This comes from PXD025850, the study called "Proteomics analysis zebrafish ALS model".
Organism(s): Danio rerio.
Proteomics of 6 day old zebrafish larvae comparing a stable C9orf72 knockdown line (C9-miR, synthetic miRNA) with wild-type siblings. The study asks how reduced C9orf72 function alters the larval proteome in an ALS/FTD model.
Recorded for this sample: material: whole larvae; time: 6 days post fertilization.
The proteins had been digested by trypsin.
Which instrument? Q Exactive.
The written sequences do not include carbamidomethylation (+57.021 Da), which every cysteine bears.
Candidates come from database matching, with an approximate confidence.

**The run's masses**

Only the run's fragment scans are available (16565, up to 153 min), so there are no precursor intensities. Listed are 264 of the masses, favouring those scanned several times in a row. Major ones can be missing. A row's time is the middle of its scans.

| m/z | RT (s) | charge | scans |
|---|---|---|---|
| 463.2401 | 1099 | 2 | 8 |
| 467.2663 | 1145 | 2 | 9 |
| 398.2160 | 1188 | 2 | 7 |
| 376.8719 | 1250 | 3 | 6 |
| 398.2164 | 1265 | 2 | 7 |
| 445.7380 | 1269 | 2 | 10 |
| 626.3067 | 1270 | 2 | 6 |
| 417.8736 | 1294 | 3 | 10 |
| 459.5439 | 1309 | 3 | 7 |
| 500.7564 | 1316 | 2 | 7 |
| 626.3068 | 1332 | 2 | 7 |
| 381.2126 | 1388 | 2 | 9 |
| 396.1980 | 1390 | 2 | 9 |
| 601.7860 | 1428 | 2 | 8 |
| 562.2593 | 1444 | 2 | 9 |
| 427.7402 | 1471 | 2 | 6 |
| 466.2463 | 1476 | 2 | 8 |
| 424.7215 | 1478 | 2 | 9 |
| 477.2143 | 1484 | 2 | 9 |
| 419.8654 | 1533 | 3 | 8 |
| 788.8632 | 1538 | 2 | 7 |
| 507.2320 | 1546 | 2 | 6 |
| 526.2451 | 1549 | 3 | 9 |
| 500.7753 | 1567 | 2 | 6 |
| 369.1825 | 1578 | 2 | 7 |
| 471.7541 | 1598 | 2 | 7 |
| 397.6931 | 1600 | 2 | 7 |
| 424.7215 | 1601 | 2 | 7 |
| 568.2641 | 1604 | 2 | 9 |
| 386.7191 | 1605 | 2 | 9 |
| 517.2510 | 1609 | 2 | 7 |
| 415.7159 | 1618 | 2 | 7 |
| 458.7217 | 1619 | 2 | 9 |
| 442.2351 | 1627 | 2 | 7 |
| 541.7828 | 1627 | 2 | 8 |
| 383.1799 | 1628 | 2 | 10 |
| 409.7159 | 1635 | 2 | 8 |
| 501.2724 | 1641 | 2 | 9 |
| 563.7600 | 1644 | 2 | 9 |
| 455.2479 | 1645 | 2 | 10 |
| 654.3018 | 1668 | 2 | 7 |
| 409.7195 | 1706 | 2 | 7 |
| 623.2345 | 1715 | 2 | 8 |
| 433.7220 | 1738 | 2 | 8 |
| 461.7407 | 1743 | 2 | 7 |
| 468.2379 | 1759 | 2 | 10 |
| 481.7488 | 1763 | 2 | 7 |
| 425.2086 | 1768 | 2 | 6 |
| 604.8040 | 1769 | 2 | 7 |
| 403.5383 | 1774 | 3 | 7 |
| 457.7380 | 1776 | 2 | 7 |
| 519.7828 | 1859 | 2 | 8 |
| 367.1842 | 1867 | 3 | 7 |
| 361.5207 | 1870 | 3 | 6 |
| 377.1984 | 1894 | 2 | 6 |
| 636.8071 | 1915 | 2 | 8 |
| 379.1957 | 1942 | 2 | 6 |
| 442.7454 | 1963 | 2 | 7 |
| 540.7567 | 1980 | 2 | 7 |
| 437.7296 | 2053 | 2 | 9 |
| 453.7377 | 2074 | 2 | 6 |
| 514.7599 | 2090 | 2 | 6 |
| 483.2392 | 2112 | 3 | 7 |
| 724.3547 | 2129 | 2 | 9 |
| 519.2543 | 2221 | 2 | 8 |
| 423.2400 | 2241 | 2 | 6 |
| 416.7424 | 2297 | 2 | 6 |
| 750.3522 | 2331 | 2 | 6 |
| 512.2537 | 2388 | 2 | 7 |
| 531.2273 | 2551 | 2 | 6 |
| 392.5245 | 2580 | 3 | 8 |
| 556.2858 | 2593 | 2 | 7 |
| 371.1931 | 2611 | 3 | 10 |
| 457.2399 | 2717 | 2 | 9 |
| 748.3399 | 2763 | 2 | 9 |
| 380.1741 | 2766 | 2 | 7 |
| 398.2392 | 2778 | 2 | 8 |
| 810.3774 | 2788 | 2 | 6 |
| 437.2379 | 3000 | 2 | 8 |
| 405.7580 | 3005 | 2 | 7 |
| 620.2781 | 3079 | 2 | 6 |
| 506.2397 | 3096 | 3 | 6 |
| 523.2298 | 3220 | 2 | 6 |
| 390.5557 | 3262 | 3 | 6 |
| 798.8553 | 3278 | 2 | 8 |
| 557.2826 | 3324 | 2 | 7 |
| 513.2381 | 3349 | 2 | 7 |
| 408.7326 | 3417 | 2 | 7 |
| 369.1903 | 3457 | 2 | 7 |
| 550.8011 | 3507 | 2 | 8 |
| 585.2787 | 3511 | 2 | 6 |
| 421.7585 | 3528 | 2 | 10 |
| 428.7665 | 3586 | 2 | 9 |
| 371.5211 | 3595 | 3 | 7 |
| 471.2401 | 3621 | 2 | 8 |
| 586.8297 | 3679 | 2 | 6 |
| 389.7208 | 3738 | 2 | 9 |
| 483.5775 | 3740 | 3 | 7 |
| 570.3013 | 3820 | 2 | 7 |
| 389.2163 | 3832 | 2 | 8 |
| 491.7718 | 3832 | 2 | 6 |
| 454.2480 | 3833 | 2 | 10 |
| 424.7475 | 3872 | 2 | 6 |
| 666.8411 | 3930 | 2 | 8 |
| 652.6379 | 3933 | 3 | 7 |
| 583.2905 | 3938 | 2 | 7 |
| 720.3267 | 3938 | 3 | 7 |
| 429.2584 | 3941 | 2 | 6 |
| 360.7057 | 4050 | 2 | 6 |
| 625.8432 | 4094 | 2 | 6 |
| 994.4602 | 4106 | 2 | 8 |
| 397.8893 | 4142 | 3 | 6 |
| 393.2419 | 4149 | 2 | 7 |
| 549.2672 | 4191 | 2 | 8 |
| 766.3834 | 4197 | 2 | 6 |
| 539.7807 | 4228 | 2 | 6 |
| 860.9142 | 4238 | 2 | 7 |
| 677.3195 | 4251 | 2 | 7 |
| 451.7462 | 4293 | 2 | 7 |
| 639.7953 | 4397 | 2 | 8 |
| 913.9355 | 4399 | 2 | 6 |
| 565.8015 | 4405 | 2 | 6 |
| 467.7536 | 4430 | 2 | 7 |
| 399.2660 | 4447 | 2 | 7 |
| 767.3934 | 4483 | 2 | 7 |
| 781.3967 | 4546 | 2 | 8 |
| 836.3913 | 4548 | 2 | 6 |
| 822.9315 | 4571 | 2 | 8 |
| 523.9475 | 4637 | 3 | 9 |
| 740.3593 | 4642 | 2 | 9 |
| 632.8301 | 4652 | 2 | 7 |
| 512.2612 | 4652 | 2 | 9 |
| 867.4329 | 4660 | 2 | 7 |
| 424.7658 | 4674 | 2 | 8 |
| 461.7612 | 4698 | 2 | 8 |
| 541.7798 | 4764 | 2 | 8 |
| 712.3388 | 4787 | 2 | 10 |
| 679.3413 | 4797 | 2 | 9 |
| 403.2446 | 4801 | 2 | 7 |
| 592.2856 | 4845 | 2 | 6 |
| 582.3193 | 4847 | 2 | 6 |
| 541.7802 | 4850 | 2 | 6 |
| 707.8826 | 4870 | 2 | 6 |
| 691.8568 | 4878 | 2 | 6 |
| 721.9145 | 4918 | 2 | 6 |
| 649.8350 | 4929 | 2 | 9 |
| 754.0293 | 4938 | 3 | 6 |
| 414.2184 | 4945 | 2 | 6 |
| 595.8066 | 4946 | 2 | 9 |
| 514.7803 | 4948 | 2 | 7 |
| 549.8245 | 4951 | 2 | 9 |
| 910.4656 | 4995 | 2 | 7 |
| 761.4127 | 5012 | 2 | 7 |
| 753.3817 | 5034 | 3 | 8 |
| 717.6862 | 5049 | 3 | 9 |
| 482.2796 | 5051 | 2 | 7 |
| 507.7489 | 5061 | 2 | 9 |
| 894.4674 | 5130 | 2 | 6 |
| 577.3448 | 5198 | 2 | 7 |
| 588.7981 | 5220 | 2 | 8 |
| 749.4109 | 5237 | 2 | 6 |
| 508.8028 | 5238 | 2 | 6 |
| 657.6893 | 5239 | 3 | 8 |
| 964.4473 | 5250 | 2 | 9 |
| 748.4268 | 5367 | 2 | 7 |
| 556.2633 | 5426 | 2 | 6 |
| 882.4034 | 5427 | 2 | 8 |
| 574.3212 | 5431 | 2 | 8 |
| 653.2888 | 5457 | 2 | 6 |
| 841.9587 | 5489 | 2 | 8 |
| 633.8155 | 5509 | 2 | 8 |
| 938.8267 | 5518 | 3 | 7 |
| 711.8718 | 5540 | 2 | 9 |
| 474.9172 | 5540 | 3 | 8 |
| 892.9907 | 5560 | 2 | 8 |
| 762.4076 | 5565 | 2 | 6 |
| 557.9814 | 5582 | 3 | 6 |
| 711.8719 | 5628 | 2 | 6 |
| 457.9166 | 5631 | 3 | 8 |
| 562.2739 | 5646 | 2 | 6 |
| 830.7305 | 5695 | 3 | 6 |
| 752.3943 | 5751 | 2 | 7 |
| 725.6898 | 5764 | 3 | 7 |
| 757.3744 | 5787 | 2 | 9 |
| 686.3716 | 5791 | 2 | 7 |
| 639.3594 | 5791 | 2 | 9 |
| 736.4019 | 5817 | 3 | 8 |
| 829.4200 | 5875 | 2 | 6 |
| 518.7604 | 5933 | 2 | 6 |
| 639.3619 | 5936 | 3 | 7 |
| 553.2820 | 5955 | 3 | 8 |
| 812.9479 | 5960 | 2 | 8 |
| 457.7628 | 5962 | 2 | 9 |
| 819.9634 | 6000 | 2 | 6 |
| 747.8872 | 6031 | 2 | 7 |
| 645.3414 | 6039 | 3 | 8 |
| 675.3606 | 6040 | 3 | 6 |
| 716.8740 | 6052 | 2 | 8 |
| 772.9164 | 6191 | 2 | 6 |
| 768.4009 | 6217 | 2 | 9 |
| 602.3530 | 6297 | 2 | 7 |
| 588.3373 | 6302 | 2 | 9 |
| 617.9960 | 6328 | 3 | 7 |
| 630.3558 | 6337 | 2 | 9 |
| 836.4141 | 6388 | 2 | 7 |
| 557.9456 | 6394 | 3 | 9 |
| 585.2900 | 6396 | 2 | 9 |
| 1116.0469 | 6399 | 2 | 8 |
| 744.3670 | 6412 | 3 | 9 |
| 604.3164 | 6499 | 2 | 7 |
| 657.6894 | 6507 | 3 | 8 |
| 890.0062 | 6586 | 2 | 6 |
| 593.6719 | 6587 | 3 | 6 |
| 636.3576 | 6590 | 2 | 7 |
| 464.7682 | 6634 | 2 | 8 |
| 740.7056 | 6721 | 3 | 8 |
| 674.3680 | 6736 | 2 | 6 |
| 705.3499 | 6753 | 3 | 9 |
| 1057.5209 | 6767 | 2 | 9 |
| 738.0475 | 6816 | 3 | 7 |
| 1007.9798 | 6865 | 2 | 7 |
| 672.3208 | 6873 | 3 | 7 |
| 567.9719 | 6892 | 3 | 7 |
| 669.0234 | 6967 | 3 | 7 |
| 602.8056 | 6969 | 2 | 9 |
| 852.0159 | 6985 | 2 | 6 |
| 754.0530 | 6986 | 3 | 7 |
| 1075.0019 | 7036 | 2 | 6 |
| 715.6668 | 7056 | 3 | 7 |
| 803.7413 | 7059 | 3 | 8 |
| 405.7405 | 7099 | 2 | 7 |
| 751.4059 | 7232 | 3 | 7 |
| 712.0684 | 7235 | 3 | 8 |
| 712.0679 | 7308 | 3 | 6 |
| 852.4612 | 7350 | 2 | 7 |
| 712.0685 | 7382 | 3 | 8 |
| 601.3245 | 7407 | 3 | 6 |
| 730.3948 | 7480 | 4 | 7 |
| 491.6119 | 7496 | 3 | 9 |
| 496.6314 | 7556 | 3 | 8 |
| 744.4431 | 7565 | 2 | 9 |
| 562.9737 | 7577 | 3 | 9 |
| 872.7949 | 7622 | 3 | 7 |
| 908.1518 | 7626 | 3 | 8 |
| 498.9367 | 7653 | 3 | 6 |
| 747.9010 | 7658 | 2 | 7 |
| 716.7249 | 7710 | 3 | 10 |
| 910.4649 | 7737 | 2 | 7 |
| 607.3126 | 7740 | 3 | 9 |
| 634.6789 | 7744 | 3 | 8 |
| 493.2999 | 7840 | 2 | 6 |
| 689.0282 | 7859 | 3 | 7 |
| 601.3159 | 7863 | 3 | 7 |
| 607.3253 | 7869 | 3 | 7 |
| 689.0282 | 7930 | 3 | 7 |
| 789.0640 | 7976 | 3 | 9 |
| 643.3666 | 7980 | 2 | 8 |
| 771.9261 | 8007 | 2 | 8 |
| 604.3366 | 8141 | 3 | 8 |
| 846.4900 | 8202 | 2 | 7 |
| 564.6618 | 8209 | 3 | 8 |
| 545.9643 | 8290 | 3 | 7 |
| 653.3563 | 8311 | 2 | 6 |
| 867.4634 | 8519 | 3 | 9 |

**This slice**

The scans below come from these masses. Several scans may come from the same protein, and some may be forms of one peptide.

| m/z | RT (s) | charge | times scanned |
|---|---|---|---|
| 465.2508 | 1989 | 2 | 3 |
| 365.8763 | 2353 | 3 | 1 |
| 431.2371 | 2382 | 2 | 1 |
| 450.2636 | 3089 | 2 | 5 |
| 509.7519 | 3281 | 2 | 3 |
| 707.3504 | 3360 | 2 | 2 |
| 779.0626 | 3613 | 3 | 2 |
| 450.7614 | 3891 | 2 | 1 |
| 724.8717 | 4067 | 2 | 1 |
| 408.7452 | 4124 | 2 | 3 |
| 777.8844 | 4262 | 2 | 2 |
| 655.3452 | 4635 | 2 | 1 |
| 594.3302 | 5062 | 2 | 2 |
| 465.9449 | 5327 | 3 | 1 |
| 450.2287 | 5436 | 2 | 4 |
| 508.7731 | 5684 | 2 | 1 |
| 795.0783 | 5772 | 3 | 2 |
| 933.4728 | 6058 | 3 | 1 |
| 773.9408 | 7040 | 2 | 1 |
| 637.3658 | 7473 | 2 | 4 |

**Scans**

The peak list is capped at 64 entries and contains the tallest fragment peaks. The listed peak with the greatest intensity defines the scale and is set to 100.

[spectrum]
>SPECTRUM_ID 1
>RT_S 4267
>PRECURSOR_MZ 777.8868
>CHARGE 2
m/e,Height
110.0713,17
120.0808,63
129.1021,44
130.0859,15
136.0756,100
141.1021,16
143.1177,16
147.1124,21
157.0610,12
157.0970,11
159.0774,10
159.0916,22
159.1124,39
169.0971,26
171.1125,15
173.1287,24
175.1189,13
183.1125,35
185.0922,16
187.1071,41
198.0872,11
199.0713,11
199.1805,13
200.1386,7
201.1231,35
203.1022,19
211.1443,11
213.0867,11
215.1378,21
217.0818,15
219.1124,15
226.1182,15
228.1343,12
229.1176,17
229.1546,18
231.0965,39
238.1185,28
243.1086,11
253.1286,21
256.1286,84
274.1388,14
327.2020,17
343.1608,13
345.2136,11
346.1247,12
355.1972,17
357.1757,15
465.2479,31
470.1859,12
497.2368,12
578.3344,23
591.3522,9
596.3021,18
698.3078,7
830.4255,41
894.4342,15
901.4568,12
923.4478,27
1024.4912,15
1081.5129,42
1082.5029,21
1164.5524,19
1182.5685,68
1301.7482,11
Peptide: VSSVTGTSEELGNFK (99%)
Peaks accounted for: imm. F at 120.0808, y1-18 at 129.1021, y1-17 at 130.0859, y1 at 147.1124, a2 at 159.1124, b2-18 at 169.0971, b2 at 187.1071, b3-18 at 256.1286, b3 at 274.1388, int(SEE) at 346.1247, b4-18 at 355.1972, y4 at 465.2479, y8 at 923.4478, y9 at 1024.4912, y10 at 1081.5129, y11-18 at 1164.5524, y11 at 1182.5685

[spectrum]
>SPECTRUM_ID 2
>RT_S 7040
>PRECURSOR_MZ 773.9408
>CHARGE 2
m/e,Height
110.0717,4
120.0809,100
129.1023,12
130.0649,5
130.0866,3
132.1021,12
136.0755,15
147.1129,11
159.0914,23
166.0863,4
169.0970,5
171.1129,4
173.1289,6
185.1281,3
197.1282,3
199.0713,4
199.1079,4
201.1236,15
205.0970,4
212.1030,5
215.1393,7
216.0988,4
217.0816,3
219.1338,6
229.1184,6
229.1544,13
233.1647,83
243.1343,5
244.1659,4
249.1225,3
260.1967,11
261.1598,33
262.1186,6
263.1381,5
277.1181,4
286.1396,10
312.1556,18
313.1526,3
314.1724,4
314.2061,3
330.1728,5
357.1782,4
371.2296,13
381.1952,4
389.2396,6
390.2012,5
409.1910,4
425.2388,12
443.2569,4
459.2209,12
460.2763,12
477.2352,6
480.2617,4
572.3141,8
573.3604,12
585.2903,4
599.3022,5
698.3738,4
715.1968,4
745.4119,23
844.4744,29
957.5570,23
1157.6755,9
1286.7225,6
Peptide: FIESLIVGDIAELK (99%)
Peaks accounted for: imm. F at 120.0809, y1-18 at 129.1023, y1-17 at 130.0866, y1 at 147.1129, int(SL-28) at 173.1289, int(IA) at 185.1281, int(ES-18) at 199.0713, int(SL) at 201.1236, int(IE-28) at 215.1393, int(ES) at 217.0816, int(DI) at 229.1184, a2 at 233.1647, int(IE) at 243.1343, y2 at 260.1967, b2 at 261.1598, int(GDI) at 286.1396, int(IAE) at 314.1724, int(SLI) at 314.2061, int(GDIA) at 357.1782, y3-18 at 371.2296, y3 at 389.2396, b3 at 390.2012, b4-18 at 459.2209, y4 at 460.2763, b4 at 477.2352, y5 at 573.3604, y7 at 745.4119, y8 at 844.4744, y9 at 957.5570, y11 at 1157.6755, y12 at 1286.7225

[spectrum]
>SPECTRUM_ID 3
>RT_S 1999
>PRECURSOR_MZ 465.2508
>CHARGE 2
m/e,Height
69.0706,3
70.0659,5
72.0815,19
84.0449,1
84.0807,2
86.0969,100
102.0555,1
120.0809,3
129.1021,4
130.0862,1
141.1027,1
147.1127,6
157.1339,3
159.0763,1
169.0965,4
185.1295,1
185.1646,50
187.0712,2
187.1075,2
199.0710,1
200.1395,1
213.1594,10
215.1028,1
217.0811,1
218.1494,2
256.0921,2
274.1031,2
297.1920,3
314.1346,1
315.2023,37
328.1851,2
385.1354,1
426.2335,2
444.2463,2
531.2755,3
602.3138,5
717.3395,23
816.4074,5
Peptide: IVDASEPAK (99%)
Peaks accounted for: imm. P at 70.0659, imm. V at 72.0815, imm. E-18 at 84.0449, imm. K-17 at 84.0807, imm. L/I at 86.0969, imm. E at 102.0555, y1-18 at 129.1021, y1-17 at 130.0862, int(PA-28) at 141.1027, y1 at 147.1127, int(AS) at 159.0763, int(PA) at 169.0965, a2 at 185.1646, int(DA) at 187.0712, int(VD-28) at 187.1075, int(SE-18) at 199.0710, y2-18 at 200.1395, b2 at 213.1594, int(VD) at 215.1028, int(SE) at 217.0811, y2 at 218.1494, int(DAS-18) at 256.0921, int(DAS) at 274.1031, y3-18 at 297.1920, int(SEP) at 314.1346, y3 at 315.2023, b3 at 328.1851, y4-18 at 426.2335, y4 at 444.2463, y5 at 531.2755, y6 at 602.3138, y7 at 717.3395, y8 at 816.4074

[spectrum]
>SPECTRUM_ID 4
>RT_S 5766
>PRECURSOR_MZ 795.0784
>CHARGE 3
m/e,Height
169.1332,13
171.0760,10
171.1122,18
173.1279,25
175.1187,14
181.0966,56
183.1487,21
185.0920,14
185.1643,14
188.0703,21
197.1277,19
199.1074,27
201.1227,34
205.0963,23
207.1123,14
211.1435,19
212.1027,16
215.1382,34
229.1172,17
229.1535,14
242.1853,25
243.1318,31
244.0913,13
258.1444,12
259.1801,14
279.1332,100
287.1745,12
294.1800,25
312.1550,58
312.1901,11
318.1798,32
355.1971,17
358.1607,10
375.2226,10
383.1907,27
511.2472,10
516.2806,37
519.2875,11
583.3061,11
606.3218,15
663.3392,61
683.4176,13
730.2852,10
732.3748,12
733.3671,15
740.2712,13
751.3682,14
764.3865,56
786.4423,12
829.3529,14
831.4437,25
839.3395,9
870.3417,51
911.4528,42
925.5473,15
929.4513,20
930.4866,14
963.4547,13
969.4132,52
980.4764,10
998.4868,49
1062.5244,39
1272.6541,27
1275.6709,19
Peptide: AGDALVSHPDVPLISFTGSTATAR (99%)
Peaks accounted for: y1 at 175.1187, b3 at 244.0913, int(PDV) at 312.1550, y5 at 519.2875, y6 at 606.3218, y7 at 663.3392, b8-18 at 733.3671, b8 at 751.3682, y8 at 764.3865, y9 at 911.4528, b10 at 963.4547, y10-18 at 980.4764, y10 at 998.4868, b11 at 1062.5244, b13 at 1272.6541

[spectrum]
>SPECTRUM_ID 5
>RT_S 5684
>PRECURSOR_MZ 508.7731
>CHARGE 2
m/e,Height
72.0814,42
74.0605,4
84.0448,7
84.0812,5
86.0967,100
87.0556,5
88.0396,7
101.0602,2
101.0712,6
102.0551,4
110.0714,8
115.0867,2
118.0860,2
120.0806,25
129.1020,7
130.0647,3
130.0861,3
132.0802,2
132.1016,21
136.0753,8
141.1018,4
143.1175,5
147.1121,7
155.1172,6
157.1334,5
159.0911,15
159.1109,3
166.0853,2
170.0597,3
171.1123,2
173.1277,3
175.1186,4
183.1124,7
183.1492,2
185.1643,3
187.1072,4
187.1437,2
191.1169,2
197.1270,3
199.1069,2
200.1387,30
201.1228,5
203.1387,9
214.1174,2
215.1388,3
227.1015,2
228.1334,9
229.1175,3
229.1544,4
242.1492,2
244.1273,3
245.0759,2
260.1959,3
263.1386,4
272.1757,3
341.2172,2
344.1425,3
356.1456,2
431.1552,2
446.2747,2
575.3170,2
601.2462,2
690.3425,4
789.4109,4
Peptide: NLVDEWLK (99%)
Peaks accounted for: imm. V at 72.0814, imm. E-18 at 84.0448, imm. K-17 at 84.0812, imm. L/I at 86.0967, a1 at 87.0556, imm. D at 88.0396, imm. E at 102.0551, y1-18 at 129.1020, y1-17 at 130.0861, y1 at 147.1121, imm. W at 159.0911, a2 at 200.1387, b2 at 228.1334, int(DE) at 245.0759, y2 at 260.1959, int(VDE) at 344.1425, int(DEW) at 431.1552, y3 at 446.2747, y4 at 575.3170, y5 at 690.3425, y6 at 789.4109

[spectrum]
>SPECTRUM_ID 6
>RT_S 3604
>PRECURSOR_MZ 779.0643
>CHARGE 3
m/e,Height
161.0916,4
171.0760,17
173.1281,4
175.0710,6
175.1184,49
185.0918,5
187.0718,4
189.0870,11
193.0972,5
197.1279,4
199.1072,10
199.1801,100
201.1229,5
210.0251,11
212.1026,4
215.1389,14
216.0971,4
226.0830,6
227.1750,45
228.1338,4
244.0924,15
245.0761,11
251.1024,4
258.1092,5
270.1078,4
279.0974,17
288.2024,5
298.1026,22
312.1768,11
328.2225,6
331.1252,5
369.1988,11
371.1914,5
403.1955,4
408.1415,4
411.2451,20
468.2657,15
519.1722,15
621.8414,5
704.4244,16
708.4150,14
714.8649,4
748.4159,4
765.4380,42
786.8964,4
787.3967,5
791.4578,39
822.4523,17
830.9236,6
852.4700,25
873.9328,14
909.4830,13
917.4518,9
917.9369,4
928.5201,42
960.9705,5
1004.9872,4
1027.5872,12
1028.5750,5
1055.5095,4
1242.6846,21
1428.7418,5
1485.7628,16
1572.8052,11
Peptide: IITSSSSSSGGEGGTVHSTTTIIR (99%)
Peaks accounted for: int(TS-28) at 161.0916, int(TS-18) at 171.0760, int(TV-28) at 173.1281, int(SS) at 175.0710, y1 at 175.1184, int(GE) at 187.0718, int(TS) at 189.0870, int(IT-18) at 197.1279, a2 at 199.1801, int(TV) at 201.1229, int(IT) at 215.1389, int(GGT) at 216.0971, int(GGE-18) at 226.0830, b2 at 227.1750, int(GGE) at 244.0924, y2 at 288.2024, b3 at 328.2225, int(SGGE) at 331.1252, y12^2+ at 621.8414, y6 at 704.4244, y16^2+ at 786.8964, y16^2+ iso1 at 787.3967, y7 at 791.4578, y18^2+ at 873.9328, y19^2+ at 917.4518, y8 at 928.5201, y20^2+ at 960.9705, y9 at 1027.5872, y12 at 1242.6846, y14 at 1428.7418, y15 at 1485.7628, y16 at 1572.8052

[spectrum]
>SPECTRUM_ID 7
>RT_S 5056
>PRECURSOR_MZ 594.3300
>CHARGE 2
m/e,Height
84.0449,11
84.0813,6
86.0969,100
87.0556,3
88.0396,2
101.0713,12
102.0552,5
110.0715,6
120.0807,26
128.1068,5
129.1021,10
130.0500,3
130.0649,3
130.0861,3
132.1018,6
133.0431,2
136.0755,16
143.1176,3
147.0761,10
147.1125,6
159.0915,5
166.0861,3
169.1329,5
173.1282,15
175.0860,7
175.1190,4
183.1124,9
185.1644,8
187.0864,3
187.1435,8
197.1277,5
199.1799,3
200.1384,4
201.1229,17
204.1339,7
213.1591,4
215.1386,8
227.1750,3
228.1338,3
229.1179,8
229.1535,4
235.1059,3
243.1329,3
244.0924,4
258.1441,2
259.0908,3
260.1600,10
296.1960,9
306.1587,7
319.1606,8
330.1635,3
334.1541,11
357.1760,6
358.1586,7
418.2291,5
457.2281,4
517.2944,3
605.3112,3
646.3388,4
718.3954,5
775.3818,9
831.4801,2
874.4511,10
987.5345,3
Peptide: IDQILTDLEK (99%)
Peaks accounted for: imm. E-18 at 84.0449, imm. K-17 at 84.0813, imm. L/I at 86.0969, imm. D at 88.0396, imm. Q at 101.0713, imm. E at 102.0552, y1-18 at 129.1021, y1-17 at 130.0861, y1 at 147.1125, a2 at 201.1229, b2 at 229.1179, y2-18 at 258.1441, int(LTD) at 330.1635, b3 at 357.1760, int(DLE) at 358.1586, y5 at 605.3112, y6 at 718.3954, y7 at 831.4801

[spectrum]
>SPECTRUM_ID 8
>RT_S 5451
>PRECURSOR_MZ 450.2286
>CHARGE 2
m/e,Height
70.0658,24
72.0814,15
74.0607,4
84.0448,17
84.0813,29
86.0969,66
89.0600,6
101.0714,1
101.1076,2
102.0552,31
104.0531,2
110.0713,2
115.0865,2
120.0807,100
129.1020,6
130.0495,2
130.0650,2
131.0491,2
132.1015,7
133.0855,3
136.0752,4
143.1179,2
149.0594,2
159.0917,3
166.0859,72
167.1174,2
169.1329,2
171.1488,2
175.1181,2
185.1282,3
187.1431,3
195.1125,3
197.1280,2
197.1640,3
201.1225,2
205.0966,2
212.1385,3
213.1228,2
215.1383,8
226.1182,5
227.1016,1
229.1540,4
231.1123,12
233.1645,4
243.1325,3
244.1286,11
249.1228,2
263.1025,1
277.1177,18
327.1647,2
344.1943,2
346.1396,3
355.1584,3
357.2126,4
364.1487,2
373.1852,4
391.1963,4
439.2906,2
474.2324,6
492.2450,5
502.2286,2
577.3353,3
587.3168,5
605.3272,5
Peptide: unidentified

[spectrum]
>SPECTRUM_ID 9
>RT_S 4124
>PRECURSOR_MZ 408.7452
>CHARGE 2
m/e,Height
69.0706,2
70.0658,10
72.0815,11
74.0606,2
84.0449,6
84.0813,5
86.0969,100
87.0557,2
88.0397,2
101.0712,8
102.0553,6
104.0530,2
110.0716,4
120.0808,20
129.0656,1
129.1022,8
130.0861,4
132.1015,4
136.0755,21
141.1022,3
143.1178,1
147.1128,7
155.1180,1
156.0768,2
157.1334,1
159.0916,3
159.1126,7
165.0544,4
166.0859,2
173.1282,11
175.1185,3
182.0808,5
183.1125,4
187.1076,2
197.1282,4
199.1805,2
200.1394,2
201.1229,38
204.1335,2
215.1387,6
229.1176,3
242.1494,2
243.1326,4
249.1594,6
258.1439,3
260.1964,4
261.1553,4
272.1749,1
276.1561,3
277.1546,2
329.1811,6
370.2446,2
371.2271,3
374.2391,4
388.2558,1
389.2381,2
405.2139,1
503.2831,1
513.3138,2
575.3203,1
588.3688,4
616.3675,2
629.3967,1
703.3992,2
Peptide: LSLELGGK (70%); alternatively VTLELGGK (25%)
Another sequence also explains some of the peaks.
Peaks accounted for, assuming the first: imm. E-18 at 84.0449, imm. K-17 at 84.0813, imm. L/I at 86.0969, imm. E at 102.0553, y1-18 at 129.1022, y1-17 at 130.0861, y1 at 147.1128, a2 at 173.1282, b2-18 at 183.1125, y2-17 at 187.1076, b2 at 201.1229, y2 at 204.1335, int(LE-28) at 215.1387, int(LE) at 243.1326, y3 at 261.1553, y4 at 374.2391, y5 at 503.2831, y6 at 616.3675, y7 at 703.3992

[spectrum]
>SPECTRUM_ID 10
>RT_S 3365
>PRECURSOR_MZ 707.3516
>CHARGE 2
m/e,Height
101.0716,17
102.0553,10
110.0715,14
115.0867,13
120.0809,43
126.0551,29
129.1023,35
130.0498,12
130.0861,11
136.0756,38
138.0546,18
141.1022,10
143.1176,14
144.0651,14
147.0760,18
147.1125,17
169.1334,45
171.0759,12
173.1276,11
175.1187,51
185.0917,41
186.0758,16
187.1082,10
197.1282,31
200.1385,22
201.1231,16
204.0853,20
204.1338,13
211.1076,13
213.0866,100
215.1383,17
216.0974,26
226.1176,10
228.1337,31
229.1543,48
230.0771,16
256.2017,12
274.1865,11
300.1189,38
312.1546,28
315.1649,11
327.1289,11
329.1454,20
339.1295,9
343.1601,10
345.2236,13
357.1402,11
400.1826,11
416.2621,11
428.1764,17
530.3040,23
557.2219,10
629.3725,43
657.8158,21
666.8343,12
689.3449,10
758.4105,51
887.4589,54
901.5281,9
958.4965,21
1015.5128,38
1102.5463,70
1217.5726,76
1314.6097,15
Peptide: VPDSGAEEVNAAVR (99%)
Peaks accounted for: imm. E at 102.0553, a2 at 169.1334, y1 at 175.1187, b2 at 197.1282, int(SGA) at 216.0974, y2 at 274.1865, int(PDS) at 300.1189, b3 at 312.1546, int(EVN) at 343.1601, y3 at 345.2236, int(PDSG) at 357.1402, y4 at 416.2621, int(PDSGA) at 428.1764, y5 at 530.3040, int(PDSGAE) at 557.2219, y6 at 629.3725, y13^2+ at 657.8158, y7 at 758.4105, y8 at 887.4589, y9 at 958.4965, y10 at 1015.5128, y11 at 1102.5463, y12 at 1217.5726

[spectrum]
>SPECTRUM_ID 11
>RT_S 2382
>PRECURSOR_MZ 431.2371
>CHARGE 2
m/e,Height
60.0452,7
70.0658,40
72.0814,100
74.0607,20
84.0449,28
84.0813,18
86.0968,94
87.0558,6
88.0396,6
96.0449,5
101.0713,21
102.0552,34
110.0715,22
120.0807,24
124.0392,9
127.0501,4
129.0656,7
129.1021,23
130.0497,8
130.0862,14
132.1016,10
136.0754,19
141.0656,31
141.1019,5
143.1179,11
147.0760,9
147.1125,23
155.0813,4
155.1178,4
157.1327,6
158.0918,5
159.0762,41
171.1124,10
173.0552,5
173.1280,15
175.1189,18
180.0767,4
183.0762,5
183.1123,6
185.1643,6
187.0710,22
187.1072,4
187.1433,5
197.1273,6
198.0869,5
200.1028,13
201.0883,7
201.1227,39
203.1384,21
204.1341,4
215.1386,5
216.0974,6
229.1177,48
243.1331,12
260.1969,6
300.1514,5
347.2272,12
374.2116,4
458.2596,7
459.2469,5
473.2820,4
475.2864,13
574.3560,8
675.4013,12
Peptide: GETVQSLK (99%)
Peaks accounted for: imm. S at 60.0452, imm. V at 72.0814, imm. T at 74.0607, imm. E-18 at 84.0449, imm. K-17 at 84.0813, imm. L/I at 86.0968, imm. Q at 101.0713, imm. E at 102.0552, y1-18 at 129.1021, y1-17 at 130.0862, y1 at 147.1125, a2 at 159.0762, b2 at 187.0710, y2 at 260.1969, y3 at 347.2272, y4-17 at 458.2596, y4 at 475.2864, y5 at 574.3560, y6 at 675.4013

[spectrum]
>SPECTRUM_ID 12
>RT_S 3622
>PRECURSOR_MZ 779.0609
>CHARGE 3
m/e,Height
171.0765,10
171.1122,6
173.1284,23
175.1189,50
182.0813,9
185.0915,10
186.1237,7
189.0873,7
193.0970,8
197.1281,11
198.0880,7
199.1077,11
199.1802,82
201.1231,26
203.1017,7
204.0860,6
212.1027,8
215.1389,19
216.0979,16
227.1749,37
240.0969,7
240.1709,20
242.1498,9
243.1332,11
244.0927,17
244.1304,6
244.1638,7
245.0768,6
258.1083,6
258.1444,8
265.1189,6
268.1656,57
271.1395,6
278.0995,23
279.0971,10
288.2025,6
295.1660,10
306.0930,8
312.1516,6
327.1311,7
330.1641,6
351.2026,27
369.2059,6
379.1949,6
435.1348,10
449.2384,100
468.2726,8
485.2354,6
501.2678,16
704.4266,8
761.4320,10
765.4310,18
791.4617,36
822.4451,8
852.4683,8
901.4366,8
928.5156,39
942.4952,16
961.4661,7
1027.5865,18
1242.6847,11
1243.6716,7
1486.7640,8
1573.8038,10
Same precursor as scan 6 and at about the same time. Shared peaks include scan 6's b2, y1, y2, y6, y7, y8, y9 and y12.
Peptide: IITSSSSSSGGEGGTVHSTTTIIR (90%)
Peaks accounted for: y1 at 175.1189, int(GGT-18) at 198.0880, a2 at 199.1802, int(GGT) at 216.0979, b2 at 227.1749, int(GGE) at 244.0927, int(GTV) at 258.1444, y2 at 288.2025, y6 at 704.4266, y7 at 791.4617, y8 at 928.5156, y9 at 1027.5865, y12 at 1242.6847

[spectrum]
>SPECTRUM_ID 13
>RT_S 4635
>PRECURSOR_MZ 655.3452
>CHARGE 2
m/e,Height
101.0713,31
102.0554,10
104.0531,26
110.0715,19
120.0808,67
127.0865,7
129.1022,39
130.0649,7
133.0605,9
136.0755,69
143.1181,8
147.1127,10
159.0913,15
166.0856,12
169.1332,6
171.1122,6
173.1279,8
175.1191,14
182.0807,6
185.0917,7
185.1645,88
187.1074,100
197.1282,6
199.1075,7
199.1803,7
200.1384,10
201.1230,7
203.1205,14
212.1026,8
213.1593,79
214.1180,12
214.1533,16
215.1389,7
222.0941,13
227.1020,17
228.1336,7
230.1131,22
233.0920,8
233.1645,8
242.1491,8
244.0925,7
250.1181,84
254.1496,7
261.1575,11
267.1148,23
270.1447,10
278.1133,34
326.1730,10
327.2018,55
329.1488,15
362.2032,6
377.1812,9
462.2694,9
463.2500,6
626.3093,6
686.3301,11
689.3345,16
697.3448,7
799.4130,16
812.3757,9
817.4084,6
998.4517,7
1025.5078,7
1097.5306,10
Peptide: VIVWDAYTTNK (99%)
Peaks accounted for: y1-18 at 129.1022, imm. Y at 136.0755, y1 at 147.1127, imm. W at 159.0913, a2 at 185.1645, b2 at 213.1593, y2 at 261.1575, y3 at 362.2032, y4 at 463.2500, y5 at 626.3093, y6 at 697.3448, y7 at 812.3757, y8 at 998.4517, y9 at 1097.5306

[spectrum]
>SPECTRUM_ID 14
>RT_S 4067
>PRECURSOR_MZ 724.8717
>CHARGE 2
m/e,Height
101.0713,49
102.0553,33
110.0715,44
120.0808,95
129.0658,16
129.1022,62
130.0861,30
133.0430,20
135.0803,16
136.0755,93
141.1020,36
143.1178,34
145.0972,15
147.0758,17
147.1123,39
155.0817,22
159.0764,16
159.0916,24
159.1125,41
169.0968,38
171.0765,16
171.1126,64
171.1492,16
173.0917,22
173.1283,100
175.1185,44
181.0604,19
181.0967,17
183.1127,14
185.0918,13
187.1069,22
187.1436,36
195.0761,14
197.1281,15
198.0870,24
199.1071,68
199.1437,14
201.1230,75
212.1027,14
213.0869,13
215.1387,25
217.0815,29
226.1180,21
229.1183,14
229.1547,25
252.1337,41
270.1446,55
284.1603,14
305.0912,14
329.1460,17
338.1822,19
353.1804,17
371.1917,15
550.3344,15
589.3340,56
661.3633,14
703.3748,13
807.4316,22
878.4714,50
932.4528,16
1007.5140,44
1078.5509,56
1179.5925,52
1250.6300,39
Peptide: TPATAEAQEVIYR (99%)
Peaks accounted for: imm. Q at 101.0713, imm. E at 102.0553, imm. Y at 136.0755, a2 at 171.1126, y1 at 175.1185, b2-18 at 181.0967, b2 at 199.1071, b3-18 at 252.1337, b3 at 270.1446, int(EAQ) at 329.1460, y2 at 338.1822, b4-18 at 353.1804, b4 at 371.1917, y4 at 550.3344, y5-18 at 661.3633, y6 at 807.4316, y7 at 878.4714, y8 at 1007.5140, y9 at 1078.5509, y10 at 1179.5925, y11 at 1250.6300

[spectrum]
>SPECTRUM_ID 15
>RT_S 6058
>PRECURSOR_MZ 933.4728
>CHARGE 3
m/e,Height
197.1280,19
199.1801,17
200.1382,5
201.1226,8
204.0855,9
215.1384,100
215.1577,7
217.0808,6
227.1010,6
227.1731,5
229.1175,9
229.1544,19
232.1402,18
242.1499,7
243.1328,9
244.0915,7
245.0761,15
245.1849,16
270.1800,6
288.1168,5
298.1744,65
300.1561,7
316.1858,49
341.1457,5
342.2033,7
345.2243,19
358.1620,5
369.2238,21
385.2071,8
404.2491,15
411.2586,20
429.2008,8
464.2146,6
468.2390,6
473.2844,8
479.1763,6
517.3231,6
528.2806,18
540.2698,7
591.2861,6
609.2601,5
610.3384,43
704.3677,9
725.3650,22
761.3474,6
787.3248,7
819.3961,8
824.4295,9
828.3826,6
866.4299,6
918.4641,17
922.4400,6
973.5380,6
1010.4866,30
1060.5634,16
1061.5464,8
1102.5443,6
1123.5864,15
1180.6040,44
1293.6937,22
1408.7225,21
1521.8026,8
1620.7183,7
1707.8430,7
Peptide: TITITSTGTGSAGELDLGLGEVDHQLGR (98%)
Peaks accounted for: b2-18 at 197.1280, int(LD-28) at 201.1226, b2 at 215.1384, int(LD) at 229.1175, y2 at 232.1402, int(QL) at 242.1499, int(EL) at 243.1328, b3-18 at 298.1744, int(GEL) at 300.1561, b3 at 316.1858, int(LDL) at 342.2033, y3 at 345.2243, int(ELD) at 358.1620, b4-18 at 411.2586, y8-18^2+ at 468.2390, y4 at 473.2844, y5 at 610.3384, y6 at 725.3650, y7 at 824.4295, y9 at 1010.4866, y10 at 1123.5864, y11 at 1180.6040, y12 at 1293.6937, y13 at 1408.7225, y14 at 1521.8026, y16 at 1707.8430

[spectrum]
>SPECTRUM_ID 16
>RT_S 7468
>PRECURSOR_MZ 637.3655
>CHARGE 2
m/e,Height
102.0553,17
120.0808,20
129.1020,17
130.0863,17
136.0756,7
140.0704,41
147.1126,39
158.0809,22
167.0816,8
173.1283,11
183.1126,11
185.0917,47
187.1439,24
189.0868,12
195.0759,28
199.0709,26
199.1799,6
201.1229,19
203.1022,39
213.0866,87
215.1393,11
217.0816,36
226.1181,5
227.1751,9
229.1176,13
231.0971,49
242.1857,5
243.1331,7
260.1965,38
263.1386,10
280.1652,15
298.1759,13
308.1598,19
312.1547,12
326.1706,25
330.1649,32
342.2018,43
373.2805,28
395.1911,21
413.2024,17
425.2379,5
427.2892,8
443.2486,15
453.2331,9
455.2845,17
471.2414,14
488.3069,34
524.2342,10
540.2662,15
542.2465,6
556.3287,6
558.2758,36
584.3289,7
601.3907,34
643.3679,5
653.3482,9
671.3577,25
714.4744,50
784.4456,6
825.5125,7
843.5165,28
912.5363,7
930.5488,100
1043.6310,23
Peptide: ETISELLDILK (99%)
Peaks accounted for: a1 at 102.0553, y1-18 at 129.1020, y1-17 at 130.0863, y1 at 147.1126, int(IS-28) at 173.1283, int(IS-18) at 183.1126, int(TI-28) at 187.1439, int(SE-28) at 189.0868, int(SE-18) at 199.0709, int(LL-28) at 199.1799, int(IS) at 201.1229, a2 at 203.1022, b2-18 at 213.0866, int(TI) at 215.1393, int(SE) at 217.0816, int(LL) at 227.1751, int(LD) at 229.1176, b2 at 231.0971, y2-18 at 242.1857, int(EL) at 243.1331, y2 at 260.1965, int(ISE-18) at 312.1547, b3-18 at 326.1706, int(ISE) at 330.1649, int(LLD) at 342.2018, y3 at 373.2805, b4-18 at 413.2024, int(ISEL) at 443.2486, int(LLDI) at 455.2845, int(ELLD) at 471.2414, y4 at 488.3069, b5-18 at 542.2465, y5 at 601.3907, y6 at 714.4744, y7-18 at 825.5125, y7 at 843.5165, y8-18 at 912.5363, y8 at 930.5488, y9 at 1043.6310

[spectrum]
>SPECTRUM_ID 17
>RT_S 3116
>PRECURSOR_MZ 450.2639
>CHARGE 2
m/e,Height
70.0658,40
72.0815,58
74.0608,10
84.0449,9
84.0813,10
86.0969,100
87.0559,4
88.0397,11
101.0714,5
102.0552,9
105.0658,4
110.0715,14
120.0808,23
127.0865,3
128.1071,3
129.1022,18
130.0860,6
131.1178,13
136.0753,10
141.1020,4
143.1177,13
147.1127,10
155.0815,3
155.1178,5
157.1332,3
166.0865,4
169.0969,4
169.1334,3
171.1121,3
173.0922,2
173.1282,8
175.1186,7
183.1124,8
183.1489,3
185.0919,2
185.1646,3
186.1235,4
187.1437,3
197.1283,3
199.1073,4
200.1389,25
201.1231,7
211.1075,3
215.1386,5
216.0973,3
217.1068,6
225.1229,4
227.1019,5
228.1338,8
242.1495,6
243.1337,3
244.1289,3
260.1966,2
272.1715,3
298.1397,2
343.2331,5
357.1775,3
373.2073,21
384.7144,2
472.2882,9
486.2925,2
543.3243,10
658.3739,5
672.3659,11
Peptide: LQATLPEK (95%)
Peaks accounted for: imm. P at 70.0658, imm. T at 74.0608, imm. E-18 at 84.0449, imm. K-17 at 84.0813, imm. L/I at 86.0969, imm. Q at 101.0714, imm. E at 102.0552, y1-18 at 129.1022, y1-17 at 130.0860, y1 at 147.1127, b2-17 at 225.1229, b2 at 242.1495, y3 at 373.2073, y7-18^2+ at 384.7144, y4 at 486.2925, y6 at 658.3739

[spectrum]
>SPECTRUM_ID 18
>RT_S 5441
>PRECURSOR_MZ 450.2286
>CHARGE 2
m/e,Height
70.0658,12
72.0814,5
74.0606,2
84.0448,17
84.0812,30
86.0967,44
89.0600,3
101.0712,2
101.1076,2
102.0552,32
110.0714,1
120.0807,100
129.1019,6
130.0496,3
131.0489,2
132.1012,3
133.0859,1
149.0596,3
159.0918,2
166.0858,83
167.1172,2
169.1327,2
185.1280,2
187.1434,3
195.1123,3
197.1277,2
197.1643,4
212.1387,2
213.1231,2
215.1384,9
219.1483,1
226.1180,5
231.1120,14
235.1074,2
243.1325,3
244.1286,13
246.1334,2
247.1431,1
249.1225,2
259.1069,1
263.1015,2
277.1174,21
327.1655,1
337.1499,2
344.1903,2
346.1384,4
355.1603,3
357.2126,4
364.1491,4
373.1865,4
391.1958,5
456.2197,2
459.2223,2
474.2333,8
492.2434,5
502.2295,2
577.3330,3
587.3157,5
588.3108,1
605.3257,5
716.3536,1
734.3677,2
Peptide: TDEKLFF (35%)
Peaks accounted for: a1 at 74.0606, imm. E-18 at 84.0448, imm. K-17 at 84.0812, imm. L/I at 86.0967, imm. K at 101.1076, imm. E at 102.0552, imm. F at 120.0807, y1 at 166.0858, y6-17^2+ at 391.1958, b6-18 at 716.3536, b6 at 734.3677

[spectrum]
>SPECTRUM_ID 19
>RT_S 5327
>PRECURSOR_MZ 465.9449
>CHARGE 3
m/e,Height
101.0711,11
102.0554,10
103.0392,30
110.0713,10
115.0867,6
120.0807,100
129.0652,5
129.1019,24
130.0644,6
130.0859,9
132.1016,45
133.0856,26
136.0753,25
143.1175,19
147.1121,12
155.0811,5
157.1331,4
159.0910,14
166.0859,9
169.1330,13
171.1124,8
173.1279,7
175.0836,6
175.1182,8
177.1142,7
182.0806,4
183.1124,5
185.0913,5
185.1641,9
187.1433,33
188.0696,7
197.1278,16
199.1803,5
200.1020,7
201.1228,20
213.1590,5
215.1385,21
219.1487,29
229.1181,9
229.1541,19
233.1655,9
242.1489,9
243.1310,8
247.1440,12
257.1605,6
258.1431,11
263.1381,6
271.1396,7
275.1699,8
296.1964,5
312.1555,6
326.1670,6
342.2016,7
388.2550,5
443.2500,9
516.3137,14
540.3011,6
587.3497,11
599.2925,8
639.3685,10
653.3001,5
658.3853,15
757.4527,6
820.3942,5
Peptide: TLIDPVVAAGALQK (99%)
Peaks accounted for: imm. Q at 101.0711, y1-18 at 129.1019, y1-17 at 130.0859, y1 at 147.1121, a2 at 187.1433, b2-18 at 197.1278, int(AAG) at 200.1020, b2 at 215.1385, int(VAA) at 242.1489, y2-18 at 257.1605, y2-17 at 258.1431, int(AAGA) at 271.1396, y2 at 275.1699, int(PVV) at 296.1964, int(DPV) at 312.1555, int(LID) at 342.2016, y3 at 388.2550, b4 at 443.2500, y5 at 516.3137, b5 at 540.3011, y6 at 587.3497, b6 at 639.3685, y7 at 658.3853, y8 at 757.4527

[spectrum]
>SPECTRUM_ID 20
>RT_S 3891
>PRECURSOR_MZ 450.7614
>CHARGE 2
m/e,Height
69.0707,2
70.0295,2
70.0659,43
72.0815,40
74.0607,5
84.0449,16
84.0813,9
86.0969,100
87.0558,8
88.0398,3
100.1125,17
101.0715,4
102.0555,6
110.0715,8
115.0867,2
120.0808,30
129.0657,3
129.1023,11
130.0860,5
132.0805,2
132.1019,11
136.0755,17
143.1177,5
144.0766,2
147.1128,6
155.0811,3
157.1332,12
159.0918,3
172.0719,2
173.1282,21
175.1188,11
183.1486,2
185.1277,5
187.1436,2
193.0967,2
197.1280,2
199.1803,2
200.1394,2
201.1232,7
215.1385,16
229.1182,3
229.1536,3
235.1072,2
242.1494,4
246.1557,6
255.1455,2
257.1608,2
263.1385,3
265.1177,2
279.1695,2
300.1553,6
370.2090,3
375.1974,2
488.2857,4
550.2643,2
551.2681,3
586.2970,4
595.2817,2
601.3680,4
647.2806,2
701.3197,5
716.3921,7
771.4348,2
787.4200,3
Peptide: LADLIEAR (99%)
Peaks accounted for: imm. E-18 at 84.0449, imm. L/I at 86.0969, imm. D at 88.0398, imm. E at 102.0555, a2 at 157.1332, y1 at 175.1188, b2 at 185.1277, y2 at 246.1557, b3 at 300.1553, y3 at 375.1974, y4 at 488.2857, y5 at 601.3680, y6 at 716.3921

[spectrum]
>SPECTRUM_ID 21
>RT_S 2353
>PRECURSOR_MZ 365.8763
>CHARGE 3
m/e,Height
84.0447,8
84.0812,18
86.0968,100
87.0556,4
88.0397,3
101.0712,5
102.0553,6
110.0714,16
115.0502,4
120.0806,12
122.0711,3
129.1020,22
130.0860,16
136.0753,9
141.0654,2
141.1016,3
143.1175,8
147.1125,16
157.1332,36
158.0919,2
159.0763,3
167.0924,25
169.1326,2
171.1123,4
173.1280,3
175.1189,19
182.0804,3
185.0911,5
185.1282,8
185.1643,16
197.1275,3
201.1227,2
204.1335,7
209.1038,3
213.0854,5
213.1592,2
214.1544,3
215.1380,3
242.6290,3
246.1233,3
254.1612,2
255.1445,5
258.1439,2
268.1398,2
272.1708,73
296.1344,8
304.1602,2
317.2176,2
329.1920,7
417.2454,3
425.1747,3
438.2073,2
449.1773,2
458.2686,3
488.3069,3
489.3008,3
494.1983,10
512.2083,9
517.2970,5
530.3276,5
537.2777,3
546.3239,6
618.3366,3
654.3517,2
Peptide: LVASAHAVAEK (90%)
Peaks accounted for: imm. E-18 at 84.0447, imm. K-17 at 84.0812, imm. L/I at 86.0968, imm. E at 102.0553, imm. H at 110.0714, y1-18 at 129.1020, y1-17 at 130.0860, y1 at 147.1125, a2 at 185.1643, b2 at 213.1592, y2-18 at 258.1439, int(SAH) at 296.1344, y5 at 517.2970, y6 at 654.3517

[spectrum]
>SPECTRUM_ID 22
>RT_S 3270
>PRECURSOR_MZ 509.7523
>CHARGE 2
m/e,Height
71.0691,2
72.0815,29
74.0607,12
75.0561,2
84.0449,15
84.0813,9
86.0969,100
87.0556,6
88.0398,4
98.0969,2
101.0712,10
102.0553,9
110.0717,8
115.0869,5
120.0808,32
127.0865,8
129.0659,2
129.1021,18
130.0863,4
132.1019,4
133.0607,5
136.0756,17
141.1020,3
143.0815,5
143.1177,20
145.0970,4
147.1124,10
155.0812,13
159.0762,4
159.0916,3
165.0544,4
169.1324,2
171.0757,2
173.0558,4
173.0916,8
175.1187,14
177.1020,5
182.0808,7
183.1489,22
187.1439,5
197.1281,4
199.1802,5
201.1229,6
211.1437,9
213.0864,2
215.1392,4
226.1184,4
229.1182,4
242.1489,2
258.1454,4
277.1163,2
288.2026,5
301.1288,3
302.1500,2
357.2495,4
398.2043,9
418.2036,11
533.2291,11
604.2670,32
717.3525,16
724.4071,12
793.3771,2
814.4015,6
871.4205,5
Peptide: FGPLADQDR (99%)
Peaks accounted for: imm. Q-17 at 84.0449, imm. L/I at 86.0969, imm. D at 88.0398, imm. Q at 101.0712, imm. F at 120.0808, y1 at 175.1187, a2 at 177.1020, b3 at 302.1500, y3 at 418.2036, y4 at 533.2291, y5 at 604.2670, y6 at 717.3525, y7 at 814.4015, y8 at 871.4205

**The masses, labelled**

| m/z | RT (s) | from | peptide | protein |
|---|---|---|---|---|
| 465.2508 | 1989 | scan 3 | IVDASEPAK | apoda.2 |
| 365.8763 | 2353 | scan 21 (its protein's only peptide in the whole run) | LVASAHAVAEK | bpnt1 (rests on one peptide) |
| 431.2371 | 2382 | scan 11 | GETVQSLK | gnb5b |
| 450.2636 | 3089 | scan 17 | LQATLPEK | etnppl |
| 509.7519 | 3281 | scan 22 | FGPLADQDR | ndufv1 |
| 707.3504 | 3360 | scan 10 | VPDSGAEEVNAAVR | aldh8a1 |
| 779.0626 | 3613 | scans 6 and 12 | IITSSSSSSGGEGGTVHSTTTIIR | col5a1 |
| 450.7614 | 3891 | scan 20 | LADLIEAR | aldh8a1 |
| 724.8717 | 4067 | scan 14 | TPATAEAQEVIYR | etnppl |
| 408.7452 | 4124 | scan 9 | LSLELGGK (uncertain) | aldh8a1, if the peptide is right |
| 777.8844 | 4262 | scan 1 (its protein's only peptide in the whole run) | VSSVTGTSEELGNFK | mogs (rests on one peptide) |
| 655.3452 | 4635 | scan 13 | VIVWDAYTTNK | gnb5b |
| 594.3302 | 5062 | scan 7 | IDQILTDLEK | etnppl |
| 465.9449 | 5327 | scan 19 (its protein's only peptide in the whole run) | TLIDPVVAAGALQK | neu1 (rests on one peptide) |
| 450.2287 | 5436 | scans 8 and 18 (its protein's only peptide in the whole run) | TDEKLFF (only a guess) | foxl1, if the peptide is right (rests on one peptide) |
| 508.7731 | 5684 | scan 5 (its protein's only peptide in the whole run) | NLVDEWLK | alpi.2 (rests on one peptide) |
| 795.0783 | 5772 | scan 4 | AGDALVSHPDVPLISFTGSTATAR | aldh8a1 |
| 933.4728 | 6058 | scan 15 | TITITSTGTGSAGELDLGLGEVDHQLGR | col5a1 |
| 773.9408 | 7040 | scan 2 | FIESLIVGDIAELK | amt |
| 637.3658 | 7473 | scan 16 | ETISELLDILK | apoda.2 |

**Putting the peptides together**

- Scans 3 and 16: 2 peptides of Apolipoprotein Da, duplicate 2 isoform X1 (apoda.2, A0AC58GAP7). These scans cover residues 94-102 and 156-166 of its 189 residues.
- Scans 4, 10 and 20: 3 peptides of 2-aminomuconic semialdehyde dehydrogenase (aldh8a1, Q66I21). These scans cover residues 39-52, 76-83 and 214-237 of its 487 residues. Scan 9 may belong here too.
- Scans 6, 12 and 15: 2 peptides of Collagen alpha-1(V) chain isoform X2 (col5a1, A0AC58ICA1). These scans cover residues 385-412 and 419-442 of its 2048 residues.
- Scans 7, 14 and 17: 3 peptides of Ethanolamine-phosphate phospho-lyase (etnppl, Q7SY54). These scans cover residues 96-103, 381-393 and 431-440 of its 492 residues.
- Scans 11 and 13: 2 peptides of Guanine nucleotide-binding protein subunit beta-5b (gnb5b, Q6PBY0). These scans cover residues 51-58 and 129-139 of its 395 residues.